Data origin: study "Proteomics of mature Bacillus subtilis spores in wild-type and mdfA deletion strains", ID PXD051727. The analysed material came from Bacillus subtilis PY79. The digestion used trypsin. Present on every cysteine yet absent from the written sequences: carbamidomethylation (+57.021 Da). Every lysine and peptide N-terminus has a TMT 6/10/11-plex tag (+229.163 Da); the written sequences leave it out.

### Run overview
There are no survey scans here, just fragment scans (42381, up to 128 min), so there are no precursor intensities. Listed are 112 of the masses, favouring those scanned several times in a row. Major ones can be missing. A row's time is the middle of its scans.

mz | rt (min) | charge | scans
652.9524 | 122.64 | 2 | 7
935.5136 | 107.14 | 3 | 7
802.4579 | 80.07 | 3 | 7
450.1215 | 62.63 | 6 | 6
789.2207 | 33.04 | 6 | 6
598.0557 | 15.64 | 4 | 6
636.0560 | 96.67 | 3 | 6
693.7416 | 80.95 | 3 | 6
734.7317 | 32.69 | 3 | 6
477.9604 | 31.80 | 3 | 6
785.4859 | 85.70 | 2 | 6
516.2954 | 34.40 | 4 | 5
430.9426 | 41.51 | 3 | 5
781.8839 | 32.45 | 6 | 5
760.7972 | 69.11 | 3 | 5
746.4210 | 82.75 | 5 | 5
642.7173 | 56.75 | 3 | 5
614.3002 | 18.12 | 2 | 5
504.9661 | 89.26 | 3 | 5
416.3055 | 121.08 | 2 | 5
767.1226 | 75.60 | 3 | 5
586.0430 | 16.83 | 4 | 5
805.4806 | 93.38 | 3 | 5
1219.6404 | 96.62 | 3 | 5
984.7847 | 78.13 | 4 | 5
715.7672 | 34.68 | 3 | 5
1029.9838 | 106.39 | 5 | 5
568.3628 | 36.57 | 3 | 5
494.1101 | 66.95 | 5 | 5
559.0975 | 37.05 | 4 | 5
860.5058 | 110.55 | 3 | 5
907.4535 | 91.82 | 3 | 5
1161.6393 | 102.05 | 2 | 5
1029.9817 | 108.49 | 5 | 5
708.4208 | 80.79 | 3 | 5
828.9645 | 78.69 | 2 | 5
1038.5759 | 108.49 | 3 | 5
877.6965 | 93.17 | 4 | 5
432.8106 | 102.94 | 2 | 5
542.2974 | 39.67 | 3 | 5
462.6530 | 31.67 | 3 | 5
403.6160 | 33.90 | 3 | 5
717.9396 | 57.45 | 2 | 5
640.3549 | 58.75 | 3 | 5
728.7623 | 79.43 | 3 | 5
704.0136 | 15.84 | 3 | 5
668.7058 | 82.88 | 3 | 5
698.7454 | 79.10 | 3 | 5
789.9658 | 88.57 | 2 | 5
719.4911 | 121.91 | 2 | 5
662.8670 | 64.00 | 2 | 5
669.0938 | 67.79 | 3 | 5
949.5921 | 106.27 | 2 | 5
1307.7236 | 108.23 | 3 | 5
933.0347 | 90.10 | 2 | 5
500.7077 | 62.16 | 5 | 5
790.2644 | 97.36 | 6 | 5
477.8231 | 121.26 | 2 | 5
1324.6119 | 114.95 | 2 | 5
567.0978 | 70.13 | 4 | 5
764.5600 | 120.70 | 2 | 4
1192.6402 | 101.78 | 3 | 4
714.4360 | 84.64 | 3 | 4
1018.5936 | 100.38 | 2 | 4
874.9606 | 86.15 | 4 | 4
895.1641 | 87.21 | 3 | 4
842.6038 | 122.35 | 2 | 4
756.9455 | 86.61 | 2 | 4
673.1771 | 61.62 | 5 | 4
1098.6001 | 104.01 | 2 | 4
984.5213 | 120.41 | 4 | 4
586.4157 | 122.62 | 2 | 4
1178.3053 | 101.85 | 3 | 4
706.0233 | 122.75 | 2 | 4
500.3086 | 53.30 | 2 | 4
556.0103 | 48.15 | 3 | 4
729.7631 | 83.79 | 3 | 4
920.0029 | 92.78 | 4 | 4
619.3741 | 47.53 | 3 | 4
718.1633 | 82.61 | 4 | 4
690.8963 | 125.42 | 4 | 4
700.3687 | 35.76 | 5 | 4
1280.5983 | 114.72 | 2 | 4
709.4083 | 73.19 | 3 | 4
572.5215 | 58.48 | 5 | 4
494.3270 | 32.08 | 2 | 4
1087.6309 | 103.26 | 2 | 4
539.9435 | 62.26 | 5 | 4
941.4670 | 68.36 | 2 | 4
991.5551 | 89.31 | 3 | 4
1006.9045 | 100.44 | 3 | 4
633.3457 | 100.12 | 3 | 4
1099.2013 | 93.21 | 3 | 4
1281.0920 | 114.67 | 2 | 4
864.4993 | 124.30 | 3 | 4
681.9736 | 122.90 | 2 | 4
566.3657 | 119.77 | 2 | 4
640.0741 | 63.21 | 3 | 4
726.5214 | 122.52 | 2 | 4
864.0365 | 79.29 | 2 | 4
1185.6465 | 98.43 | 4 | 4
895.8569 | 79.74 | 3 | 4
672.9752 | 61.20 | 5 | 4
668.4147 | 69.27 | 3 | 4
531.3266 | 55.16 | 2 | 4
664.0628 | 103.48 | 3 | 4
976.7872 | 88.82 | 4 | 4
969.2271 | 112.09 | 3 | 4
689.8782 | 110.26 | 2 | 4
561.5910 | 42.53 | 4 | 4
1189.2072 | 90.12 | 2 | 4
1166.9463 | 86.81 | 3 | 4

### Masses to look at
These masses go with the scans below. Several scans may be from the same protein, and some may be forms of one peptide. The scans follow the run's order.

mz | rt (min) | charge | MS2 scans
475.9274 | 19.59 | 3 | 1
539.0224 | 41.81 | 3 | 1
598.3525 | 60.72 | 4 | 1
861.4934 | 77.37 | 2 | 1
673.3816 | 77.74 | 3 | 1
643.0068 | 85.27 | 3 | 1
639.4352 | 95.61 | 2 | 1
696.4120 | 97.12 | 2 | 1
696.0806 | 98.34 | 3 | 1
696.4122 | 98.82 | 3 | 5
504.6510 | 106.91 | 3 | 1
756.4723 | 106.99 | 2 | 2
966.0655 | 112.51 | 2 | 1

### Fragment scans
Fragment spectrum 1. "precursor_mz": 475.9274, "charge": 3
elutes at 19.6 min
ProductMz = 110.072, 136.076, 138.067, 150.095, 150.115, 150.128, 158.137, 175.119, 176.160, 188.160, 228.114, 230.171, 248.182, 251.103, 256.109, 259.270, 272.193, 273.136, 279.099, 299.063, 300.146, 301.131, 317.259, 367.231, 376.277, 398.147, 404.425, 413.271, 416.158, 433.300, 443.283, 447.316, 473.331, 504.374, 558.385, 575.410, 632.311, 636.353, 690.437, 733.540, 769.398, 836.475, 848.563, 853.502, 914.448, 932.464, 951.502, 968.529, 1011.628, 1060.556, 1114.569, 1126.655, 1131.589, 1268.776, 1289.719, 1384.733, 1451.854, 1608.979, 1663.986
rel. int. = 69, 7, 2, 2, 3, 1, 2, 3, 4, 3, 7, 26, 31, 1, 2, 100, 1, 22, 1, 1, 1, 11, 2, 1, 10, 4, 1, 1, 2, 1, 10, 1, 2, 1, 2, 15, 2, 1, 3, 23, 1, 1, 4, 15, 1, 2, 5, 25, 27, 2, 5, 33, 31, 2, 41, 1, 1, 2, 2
Proposed peptide: unknown

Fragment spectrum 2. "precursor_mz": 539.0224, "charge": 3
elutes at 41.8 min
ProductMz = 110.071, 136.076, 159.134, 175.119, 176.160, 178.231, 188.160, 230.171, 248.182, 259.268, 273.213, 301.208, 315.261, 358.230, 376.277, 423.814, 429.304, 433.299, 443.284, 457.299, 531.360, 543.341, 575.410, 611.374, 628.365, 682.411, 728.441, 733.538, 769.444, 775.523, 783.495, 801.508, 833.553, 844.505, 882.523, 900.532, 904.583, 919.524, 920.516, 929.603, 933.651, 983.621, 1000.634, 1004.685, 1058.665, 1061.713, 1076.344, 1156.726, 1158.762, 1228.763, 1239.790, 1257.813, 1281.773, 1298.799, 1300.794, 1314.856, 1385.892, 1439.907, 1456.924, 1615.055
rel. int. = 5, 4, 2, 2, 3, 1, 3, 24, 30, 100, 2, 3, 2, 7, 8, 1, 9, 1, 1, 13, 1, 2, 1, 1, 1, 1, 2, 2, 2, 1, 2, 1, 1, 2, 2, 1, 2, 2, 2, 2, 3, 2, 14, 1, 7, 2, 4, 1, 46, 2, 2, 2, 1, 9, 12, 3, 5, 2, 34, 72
Proposed peptide: AGVPGASLKK
Reliability: confident
Fragment ions: 230.171 [intact tag], 273.213 [a1], 301.208 [b1], 358.230 [b2], 376.277 [y1], 423.814 [y3^2], 429.304 [a3], 457.299 [b3], 531.360 [y6^2], 611.374 [b5], 682.411 [b6], 733.538 [y2], 769.444 [b7], 783.495 [int PGASLK], 882.523 [b8], 933.651 [y4], 1004.685 [y5], 1061.713 [y6], 1158.762 [y7], 1239.790 [b9], 1314.856 [y9], 1615.055 [parent]

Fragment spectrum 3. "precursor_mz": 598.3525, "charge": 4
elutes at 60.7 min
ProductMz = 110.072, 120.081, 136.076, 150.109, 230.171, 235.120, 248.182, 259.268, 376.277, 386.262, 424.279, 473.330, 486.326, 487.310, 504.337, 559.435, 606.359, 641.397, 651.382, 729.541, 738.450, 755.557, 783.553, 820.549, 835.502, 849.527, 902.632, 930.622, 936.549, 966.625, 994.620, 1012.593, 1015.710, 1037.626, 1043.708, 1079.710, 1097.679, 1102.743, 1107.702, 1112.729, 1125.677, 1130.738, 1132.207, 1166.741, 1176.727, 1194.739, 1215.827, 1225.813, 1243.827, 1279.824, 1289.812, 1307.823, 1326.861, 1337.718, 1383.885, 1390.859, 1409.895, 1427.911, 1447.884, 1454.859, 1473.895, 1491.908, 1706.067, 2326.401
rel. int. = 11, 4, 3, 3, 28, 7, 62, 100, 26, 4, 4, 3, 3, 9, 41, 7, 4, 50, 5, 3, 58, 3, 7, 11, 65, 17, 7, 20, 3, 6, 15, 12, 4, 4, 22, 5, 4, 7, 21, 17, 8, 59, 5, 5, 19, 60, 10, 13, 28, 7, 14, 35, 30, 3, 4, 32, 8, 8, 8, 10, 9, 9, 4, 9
Proposed peptide: KM(ox)LFLSLM(ox)TPPHQK
Reliability: confident
Fragment ions: 110.072 [imm(H)], 120.081 [imm(F)], 230.171 [intact tag], 235.120 [int PH], 376.277 [y1], 424.279 [b3^2], 486.326 [y2-H2O], 487.310 [y2-NH3], 504.337 [y2], 559.435 [a1], 641.397 [y3], 738.450 [y4], 783.553 [b3-CH4SO], 835.502 [y5], 930.622 [b4-CH4SO], 936.549 [y6], 966.625 [a4], 994.620 [b4], 1043.708 [b5-CH4SO], 1079.710 [a5], 1107.702 [b5], 1130.738 [b6-CH4SO], 1166.741 [a6], 1176.727 [b6-H2O], 1194.739 [b6], 1243.827 [b7-CH4SO], 1279.824 [a7], 1289.812 [b7-H2O], 1307.823 [b7], 1390.859 [b8-CH4SO], 1454.859 [b8], 1491.908 [b9-CH4SO]

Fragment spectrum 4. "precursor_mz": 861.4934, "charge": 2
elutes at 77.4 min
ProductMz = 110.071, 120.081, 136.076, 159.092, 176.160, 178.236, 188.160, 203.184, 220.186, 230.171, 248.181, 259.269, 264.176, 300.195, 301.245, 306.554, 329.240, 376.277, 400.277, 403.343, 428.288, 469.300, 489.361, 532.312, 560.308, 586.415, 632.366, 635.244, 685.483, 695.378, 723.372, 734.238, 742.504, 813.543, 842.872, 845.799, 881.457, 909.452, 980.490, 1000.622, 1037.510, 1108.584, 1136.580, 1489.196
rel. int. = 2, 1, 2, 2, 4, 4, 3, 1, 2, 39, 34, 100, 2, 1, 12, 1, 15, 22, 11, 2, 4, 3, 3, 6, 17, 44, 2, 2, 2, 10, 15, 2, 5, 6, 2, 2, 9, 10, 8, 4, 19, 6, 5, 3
Proposed peptide: VACYWAGVPLK
Reliability: confident
Fragment ions: 136.076 [imm(Y)], 159.092 [imm(W)], 230.171 [intact tag], 301.245 [a1], 329.240 [b1], 376.277 [y1], 400.277 [b2], 489.361 [y2], 532.312 [a3], 560.308 [b3], 586.415 [y3], 685.483 [y4], 695.378 [a4], 723.372 [b4], 742.504 [y5], 813.543 [y6], 881.457 [a5], 909.452 [b5], 980.490 [b6], 1037.510 [b7], 1108.584 [a8], 1136.580 [b8]

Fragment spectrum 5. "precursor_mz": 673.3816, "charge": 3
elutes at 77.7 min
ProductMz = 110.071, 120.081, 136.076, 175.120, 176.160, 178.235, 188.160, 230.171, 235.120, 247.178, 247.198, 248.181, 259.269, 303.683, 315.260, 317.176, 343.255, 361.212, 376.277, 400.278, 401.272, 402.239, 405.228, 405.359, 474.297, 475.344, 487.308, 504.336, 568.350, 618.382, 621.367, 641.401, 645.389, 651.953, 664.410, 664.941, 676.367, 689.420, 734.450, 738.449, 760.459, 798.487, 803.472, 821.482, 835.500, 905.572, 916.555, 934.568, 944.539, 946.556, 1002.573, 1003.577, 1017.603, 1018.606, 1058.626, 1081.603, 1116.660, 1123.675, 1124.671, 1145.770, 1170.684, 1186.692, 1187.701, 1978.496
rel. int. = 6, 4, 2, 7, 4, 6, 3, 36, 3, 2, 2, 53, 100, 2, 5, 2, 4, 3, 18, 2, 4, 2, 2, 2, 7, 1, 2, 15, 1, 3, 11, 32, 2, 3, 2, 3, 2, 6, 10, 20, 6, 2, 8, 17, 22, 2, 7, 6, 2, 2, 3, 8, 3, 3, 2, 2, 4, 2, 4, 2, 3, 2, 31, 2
Proposed peptide: MLFLSLM(ox)TPPHQK selected as M+1
Reliability: confident
Fragment ions: 110.071 [imm(H)], 120.081 [imm(F)], 230.171 [intact tag], 361.212 [b1], 376.277 [y1], 474.297 [b2], 487.308 [y2-NH3], 504.336 [y2], 621.367 [b3], 641.401 [y3], 734.450 [b4], 738.449 [y4], 803.472 [b5-H2O], 821.482 [b5], 835.500 [y5], 916.555 [b6-H2O], 934.568 [b6], 1017.603 [b7-CH4SO], 1018.606 [b7-CH4SO iso1], 1081.603 [b7]

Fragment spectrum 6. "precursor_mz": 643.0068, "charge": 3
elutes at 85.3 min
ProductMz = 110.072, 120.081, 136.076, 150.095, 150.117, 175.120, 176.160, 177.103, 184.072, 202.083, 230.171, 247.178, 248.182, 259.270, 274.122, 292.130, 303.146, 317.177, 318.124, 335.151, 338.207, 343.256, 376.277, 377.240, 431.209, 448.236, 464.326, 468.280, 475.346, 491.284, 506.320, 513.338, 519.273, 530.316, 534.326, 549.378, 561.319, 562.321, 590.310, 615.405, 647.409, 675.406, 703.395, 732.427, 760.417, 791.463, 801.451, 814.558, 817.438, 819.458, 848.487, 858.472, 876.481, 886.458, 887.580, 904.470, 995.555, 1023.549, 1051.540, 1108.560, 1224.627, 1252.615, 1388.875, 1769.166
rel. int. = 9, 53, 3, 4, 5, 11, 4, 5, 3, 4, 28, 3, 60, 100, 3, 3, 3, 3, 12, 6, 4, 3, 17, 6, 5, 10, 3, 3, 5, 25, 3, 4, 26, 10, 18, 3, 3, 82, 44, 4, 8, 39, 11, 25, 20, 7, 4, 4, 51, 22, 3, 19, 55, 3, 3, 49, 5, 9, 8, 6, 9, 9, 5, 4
Proposed peptide: FNAIGSGFSGGLAALCR
Reliability: confident
Fragment ions: 120.081 [imm(F)], 175.120 [y1], 184.072 [int GSG-H2O], 202.083 [int GSG], 230.171 [intact tag], 274.122 [int LC], 292.130 [int SGF], 318.124 [y2-NH3], 335.151 [y2], 377.240 [b1], 431.209 [y3-NH3], 448.236 [y3], 491.284 [b2], 519.273 [y4], 534.326 [a3], 562.321 [b3], 590.310 [y5], 647.409 [a4], 675.406 [b4], 703.395 [y6], 732.427 [b5], 760.417 [y7], 791.463 [a6], 801.451 [b6-H2O], 817.438 [y8], 819.458 [b6], 848.487 [a7], 858.472 [b7-H2O], 876.481 [b7], 886.458 [y9-H2O], 904.470 [y9], 995.555 [a8], 1023.549 [b8], 1051.540 [y10], 1108.560 [y11], 1224.627 [b11], 1252.615 [y13]

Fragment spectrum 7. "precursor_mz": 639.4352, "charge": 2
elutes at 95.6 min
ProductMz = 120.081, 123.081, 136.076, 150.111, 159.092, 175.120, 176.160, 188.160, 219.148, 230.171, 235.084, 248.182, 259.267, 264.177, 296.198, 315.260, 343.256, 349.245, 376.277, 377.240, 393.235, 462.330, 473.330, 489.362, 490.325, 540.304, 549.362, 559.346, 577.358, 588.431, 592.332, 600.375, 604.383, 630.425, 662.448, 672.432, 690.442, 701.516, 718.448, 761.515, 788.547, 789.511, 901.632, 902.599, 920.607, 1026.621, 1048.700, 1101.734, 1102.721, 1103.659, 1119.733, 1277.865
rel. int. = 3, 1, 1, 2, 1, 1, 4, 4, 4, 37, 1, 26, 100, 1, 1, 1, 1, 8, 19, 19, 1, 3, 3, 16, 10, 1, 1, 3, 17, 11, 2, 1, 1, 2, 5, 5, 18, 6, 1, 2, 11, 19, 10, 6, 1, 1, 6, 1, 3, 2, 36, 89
Proposed peptide: FLSLVLK
Reliability: confident
Fragment ions: 120.081 [imm(F)], 230.171 [intact tag], 349.245 [a1], 376.277 [y1], 377.240 [b1], 462.330 [a2], 489.362 [y2], 490.325 [b2], 549.362 [a3], 559.346 [b3-H2O], 577.358 [b3], 588.431 [y3], 630.425 [parent-H2O^2], 662.448 [a4], 672.432 [b4-H2O], 690.442 [b4], 701.516 [y4], 761.515 [a5], 788.547 [y5], 789.511 [b5], 901.632 [y6], 902.599 [b6], 1277.865 [parent]

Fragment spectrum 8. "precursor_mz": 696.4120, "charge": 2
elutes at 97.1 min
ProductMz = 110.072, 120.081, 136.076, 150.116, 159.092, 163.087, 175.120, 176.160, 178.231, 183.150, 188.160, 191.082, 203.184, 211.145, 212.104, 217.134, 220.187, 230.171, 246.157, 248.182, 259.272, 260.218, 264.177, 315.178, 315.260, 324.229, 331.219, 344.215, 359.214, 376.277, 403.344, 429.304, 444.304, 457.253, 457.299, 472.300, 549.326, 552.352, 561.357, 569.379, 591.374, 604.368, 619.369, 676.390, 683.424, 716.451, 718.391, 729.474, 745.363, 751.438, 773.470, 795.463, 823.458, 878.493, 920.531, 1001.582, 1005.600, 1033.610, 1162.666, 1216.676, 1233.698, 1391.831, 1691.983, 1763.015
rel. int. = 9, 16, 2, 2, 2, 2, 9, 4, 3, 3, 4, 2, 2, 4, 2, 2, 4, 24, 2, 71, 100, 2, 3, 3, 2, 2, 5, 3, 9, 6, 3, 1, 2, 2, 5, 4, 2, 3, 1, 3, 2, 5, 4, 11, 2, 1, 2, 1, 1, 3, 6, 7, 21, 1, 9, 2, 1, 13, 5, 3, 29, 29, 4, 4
Proposed peptide: ELFGFPLIAR
Reliability: fairly confident
Fragment ions: 120.081 [imm(F)], 175.120 [y1], 230.171 [intact tag], 246.157 [y2], 324.229 [int PLI], 331.219 [a1], 359.214 [b1], 444.304 [a2], 472.300 [b2], 552.352 [y5-NH3], 569.379 [y5], 591.374 [a3], 619.369 [b3], 676.390 [b4], 716.451 [y6], 773.470 [y7], 795.463 [a5], 823.458 [b5], 920.531 [y8], 1391.831 [parent]

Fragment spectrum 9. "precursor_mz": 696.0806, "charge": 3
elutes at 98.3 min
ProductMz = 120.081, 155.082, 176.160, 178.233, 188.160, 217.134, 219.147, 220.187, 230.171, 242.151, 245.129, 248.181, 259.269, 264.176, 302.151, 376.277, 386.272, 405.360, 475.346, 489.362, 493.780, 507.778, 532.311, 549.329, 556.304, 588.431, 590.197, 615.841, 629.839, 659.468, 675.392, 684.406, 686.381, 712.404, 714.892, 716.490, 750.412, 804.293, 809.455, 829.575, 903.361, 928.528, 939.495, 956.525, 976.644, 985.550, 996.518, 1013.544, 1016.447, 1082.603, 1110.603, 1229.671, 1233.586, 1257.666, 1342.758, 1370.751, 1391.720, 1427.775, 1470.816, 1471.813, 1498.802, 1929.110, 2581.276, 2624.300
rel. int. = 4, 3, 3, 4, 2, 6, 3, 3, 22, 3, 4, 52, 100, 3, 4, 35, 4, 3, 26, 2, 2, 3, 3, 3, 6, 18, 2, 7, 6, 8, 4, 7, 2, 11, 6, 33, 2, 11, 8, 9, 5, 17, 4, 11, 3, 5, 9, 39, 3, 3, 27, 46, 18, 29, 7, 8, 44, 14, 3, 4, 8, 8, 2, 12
Proposed peptide: RYYPFGPFLGALVK
Reliability: confident
Fragment ions: 120.081 [imm(F)], 155.082 [int GP], 217.134 [int PF-CO], 230.171 [intact tag], 242.151 [int LGA], 245.129 [int PF], 302.151 [int PFG], 376.277 [y1], 386.272 [b1], 475.346 [y2], 532.311 [b2-NH3], 588.431 [y3], 659.468 [y4], 684.406 [a3], 712.404 [b3], 716.490 [y5], 809.455 [b4], 829.575 [y6], 928.528 [a5], 939.495 [b5-NH3], 956.525 [b5], 976.644 [y7], 985.550 [a6], 996.518 [b6-NH3], 1013.544 [b6], 1082.603 [a7], 1110.603 [b7], 1229.671 [a8], 1257.666 [b8], 1342.758 [a9], 1370.751 [b9], 1427.775 [b10], 1470.816 [a11], 1471.813 [a11 iso1], 1498.802 [b11]

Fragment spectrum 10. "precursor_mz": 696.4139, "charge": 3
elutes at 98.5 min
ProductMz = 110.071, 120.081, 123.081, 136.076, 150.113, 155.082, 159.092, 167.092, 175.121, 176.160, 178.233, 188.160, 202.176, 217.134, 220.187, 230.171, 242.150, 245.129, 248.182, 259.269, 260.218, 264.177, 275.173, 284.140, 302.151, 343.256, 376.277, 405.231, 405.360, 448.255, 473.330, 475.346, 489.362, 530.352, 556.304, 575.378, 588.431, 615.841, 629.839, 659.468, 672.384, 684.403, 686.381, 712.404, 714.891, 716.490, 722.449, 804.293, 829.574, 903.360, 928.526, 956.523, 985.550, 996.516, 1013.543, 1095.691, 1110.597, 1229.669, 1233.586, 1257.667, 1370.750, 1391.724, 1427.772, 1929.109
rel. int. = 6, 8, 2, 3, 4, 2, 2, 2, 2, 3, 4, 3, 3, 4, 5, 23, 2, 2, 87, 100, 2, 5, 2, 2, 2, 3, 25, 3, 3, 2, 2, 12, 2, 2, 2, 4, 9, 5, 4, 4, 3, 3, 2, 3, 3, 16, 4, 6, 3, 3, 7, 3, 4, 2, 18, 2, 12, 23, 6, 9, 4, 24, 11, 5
Proposed peptide: RYYPFGPFLGALVK selected as M+1
Reliability: confident
Fragment ions: 120.081 [imm(F)], 136.076 [imm(Y)], 230.171 [intact tag], 242.150 [int LGA], 275.173 [b2^2], 302.151 [int PFG], 376.277 [y1], 405.231 [b4^2], 475.346 [y2], 588.431 [y3], 659.468 [y4], 684.403 [a3], 712.404 [b3], 716.490 [y5], 829.574 [y6], 928.526 [a5], 956.523 [b5], 985.550 [a6], 996.516 [b6-NH3], 1013.543 [b6], 1110.597 [b7], 1229.669 [a8], 1257.667 [b8], 1370.750 [b9], 1427.772 [b10]

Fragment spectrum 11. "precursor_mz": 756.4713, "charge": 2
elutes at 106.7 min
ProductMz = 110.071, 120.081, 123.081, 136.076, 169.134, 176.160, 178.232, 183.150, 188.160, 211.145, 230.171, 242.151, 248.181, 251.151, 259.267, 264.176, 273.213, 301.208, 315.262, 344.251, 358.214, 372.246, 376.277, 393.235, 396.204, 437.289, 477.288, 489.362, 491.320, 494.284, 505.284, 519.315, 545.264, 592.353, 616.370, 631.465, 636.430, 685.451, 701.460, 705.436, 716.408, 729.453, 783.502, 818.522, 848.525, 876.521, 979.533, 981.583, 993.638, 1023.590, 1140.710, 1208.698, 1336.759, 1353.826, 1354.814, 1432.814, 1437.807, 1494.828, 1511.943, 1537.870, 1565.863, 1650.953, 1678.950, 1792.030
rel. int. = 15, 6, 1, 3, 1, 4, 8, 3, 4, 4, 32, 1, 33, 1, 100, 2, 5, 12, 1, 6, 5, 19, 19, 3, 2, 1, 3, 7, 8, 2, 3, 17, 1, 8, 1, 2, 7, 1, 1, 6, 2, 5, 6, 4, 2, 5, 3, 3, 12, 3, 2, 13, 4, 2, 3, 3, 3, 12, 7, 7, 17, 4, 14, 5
Proposed peptide: AAFPLFFIK
Reliability: confident
Fragment ions: 120.081 [imm(F)], 230.171 [intact tag], 273.213 [a1], 301.208 [b1], 344.251 [a2], 358.214 [int FPL], 372.246 [b2], 376.277 [y1], 489.362 [y2], 491.320 [a3], 505.284 [int FPLF], 519.315 [b3], 616.370 [b4], 636.430 [y3], 701.460 [a5], 729.453 [b5], 783.502 [y4], 848.525 [a6], 876.521 [b6], 993.638 [y6], 1023.590 [b7], 1140.710 [y7], 1511.943 [parent]

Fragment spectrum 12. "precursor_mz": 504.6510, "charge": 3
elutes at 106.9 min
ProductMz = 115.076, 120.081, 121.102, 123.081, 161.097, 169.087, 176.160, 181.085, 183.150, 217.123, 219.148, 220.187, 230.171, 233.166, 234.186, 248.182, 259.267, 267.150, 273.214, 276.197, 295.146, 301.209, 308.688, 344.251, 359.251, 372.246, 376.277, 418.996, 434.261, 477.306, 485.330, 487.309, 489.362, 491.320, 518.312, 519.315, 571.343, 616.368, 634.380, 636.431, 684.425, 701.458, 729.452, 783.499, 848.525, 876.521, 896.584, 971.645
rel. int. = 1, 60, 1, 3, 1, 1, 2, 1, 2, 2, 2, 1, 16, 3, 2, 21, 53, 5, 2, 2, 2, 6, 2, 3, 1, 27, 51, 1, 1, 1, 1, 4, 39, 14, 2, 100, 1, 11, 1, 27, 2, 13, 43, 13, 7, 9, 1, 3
Same neutral mass as scan 11, at another charge and at about the same time. Shared peaks include scan 11's b3, b4, b5, b6, y1, y2, y3 and y4.
Proposed peptide: AAFPLFFIK
Reliability: confident
Fragment ions: 120.081 [imm(F)], 230.171 [intact tag], 267.150 [int FF-CO], 273.214 [a1], 295.146 [int FF], 301.209 [b1], 344.251 [a2], 359.251 [y1-NH3], 372.246 [b2], 376.277 [y1], 489.362 [y2], 491.320 [a3], 519.315 [b3], 616.368 [b4], 636.431 [y3], 701.458 [a5], 729.452 [b5], 783.499 [y4], 848.525 [a6], 876.521 [b6], 896.584 [y5]

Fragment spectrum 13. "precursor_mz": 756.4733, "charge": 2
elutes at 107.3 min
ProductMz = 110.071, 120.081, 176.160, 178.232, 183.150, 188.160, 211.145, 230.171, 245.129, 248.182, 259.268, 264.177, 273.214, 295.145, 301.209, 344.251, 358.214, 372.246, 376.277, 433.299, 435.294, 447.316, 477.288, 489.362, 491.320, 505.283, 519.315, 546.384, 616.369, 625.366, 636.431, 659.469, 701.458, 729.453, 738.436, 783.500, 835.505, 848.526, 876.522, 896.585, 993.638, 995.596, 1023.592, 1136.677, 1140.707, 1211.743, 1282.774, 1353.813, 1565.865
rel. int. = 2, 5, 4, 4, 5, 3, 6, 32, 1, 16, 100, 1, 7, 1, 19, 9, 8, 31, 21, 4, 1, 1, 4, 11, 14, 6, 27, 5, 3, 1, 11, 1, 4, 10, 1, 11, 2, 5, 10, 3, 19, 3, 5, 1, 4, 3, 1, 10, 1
The same neutral mass as scan 12, in a different charge state and at about the same time. Shared peaks include scan 12's b4, b5, b6, y1, y2, y3, y4 and y5.
Proposed peptide: AAFPLFFIK
Reliability: confident
Fragment ions: 120.081 [imm(F)], 183.150 [int PL-CO], 211.145 [int PL], 230.171 [intact tag], 245.129 [int FP], 273.214 [a1], 295.145 [int FF], 301.209 [b1], 344.251 [a2], 358.214 [int FPL], 372.246 [b2], 376.277 [y1], 489.362 [y2], 491.320 [a3], 505.283 [int FPLF], 519.315 [b3], 616.369 [b4], 636.431 [y3], 701.458 [a5], 729.453 [b5], 783.500 [y4], 848.526 [a6], 876.522 [b6], 896.585 [y5], 993.638 [y6], 995.596 [a7], 1023.592 [b7], 1136.677 [b8], 1140.707 [y7], 1211.743 [y8]

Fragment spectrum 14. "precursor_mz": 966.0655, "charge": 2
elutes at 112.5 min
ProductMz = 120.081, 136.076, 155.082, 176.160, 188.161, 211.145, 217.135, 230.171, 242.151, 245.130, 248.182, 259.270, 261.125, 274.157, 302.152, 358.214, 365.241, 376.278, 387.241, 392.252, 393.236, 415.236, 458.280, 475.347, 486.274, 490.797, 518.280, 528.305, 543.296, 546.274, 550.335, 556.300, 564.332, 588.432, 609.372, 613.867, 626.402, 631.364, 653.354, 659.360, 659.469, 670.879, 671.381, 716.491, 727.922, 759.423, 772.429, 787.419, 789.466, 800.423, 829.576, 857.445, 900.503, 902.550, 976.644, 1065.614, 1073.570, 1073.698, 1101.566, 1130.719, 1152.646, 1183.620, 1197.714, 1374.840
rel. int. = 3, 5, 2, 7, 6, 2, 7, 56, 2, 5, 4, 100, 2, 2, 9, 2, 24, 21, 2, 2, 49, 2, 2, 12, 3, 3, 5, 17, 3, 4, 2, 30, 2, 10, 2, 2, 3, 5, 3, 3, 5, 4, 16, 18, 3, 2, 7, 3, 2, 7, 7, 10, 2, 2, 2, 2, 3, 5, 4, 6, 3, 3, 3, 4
Proposed peptide: YYPFGPFLGALVK selected as M+1
Reliability: confident
Fragment ions: 120.081 [imm(F)], 136.076 [imm(Y)], 155.082 [int GP], 217.135 [int PF-CO], 230.171 [intact tag], 242.151 [int LGA], 245.130 [int PF], 261.125 [int YP], 302.152 [int PFG], 358.214 [int PFL], 365.241 [a1], 376.278 [y1], 393.236 [b1], 415.236 [int GPFL], 475.347 [y2], 486.274 [int PFLGA], 528.305 [a2], 546.274 [int PFGPF], 556.300 [b2], 588.432 [y3], 653.354 [b3], 659.360 [int PFGPFL], 659.469 [y4], 716.491 [y5], 772.429 [a4], 800.423 [b4], 829.576 [y6], 857.445 [b5], 976.644 [y7], 1073.570 [a7], 1073.698 [y8], 1101.566 [b7], 1130.719 [y9], 1374.840 [y11]

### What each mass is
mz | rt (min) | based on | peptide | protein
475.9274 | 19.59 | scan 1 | unassigned | -
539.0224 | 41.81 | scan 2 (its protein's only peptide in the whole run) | AGVPGASLKK | ywnA (rests on one peptide)
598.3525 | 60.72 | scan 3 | KM(ox)LFLSLM(ox)TPPHQK | cypC
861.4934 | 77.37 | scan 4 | VACYWAGVPLK | cypC
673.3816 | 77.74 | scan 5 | MLFLSLM(ox)TPPHQK selected as M+1 | cypC
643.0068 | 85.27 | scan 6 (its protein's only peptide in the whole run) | FNAIGSGFSGGLAALCR | yceE (rests on one peptide)
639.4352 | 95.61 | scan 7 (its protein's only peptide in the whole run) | FLSLVLK | gluP (rests on one peptide)
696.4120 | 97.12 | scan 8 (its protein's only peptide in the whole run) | ELFGFPLIAR | yfmS (rests on one peptide)
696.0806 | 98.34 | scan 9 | RYYPFGPFLGALVK | cypC
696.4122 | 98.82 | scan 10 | RYYPFGPFLGALVK selected as M+1 | cypC
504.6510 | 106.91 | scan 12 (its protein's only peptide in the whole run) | AAFPLFFIK | rnhA (rests on one peptide)
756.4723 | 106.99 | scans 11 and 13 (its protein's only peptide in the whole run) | AAFPLFFIK | rnhA (rests on one peptide)
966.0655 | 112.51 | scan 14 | YYPFGPFLGALVK selected as M+1 | cypC

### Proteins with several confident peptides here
- Scans 3, 4, 5, 9, 10 and 14: 5 peptides of Fatty-acid peroxygenase (cypC, O31440). These scans cover residues 96-109, 145-155 and 285-298 of its 417 residues.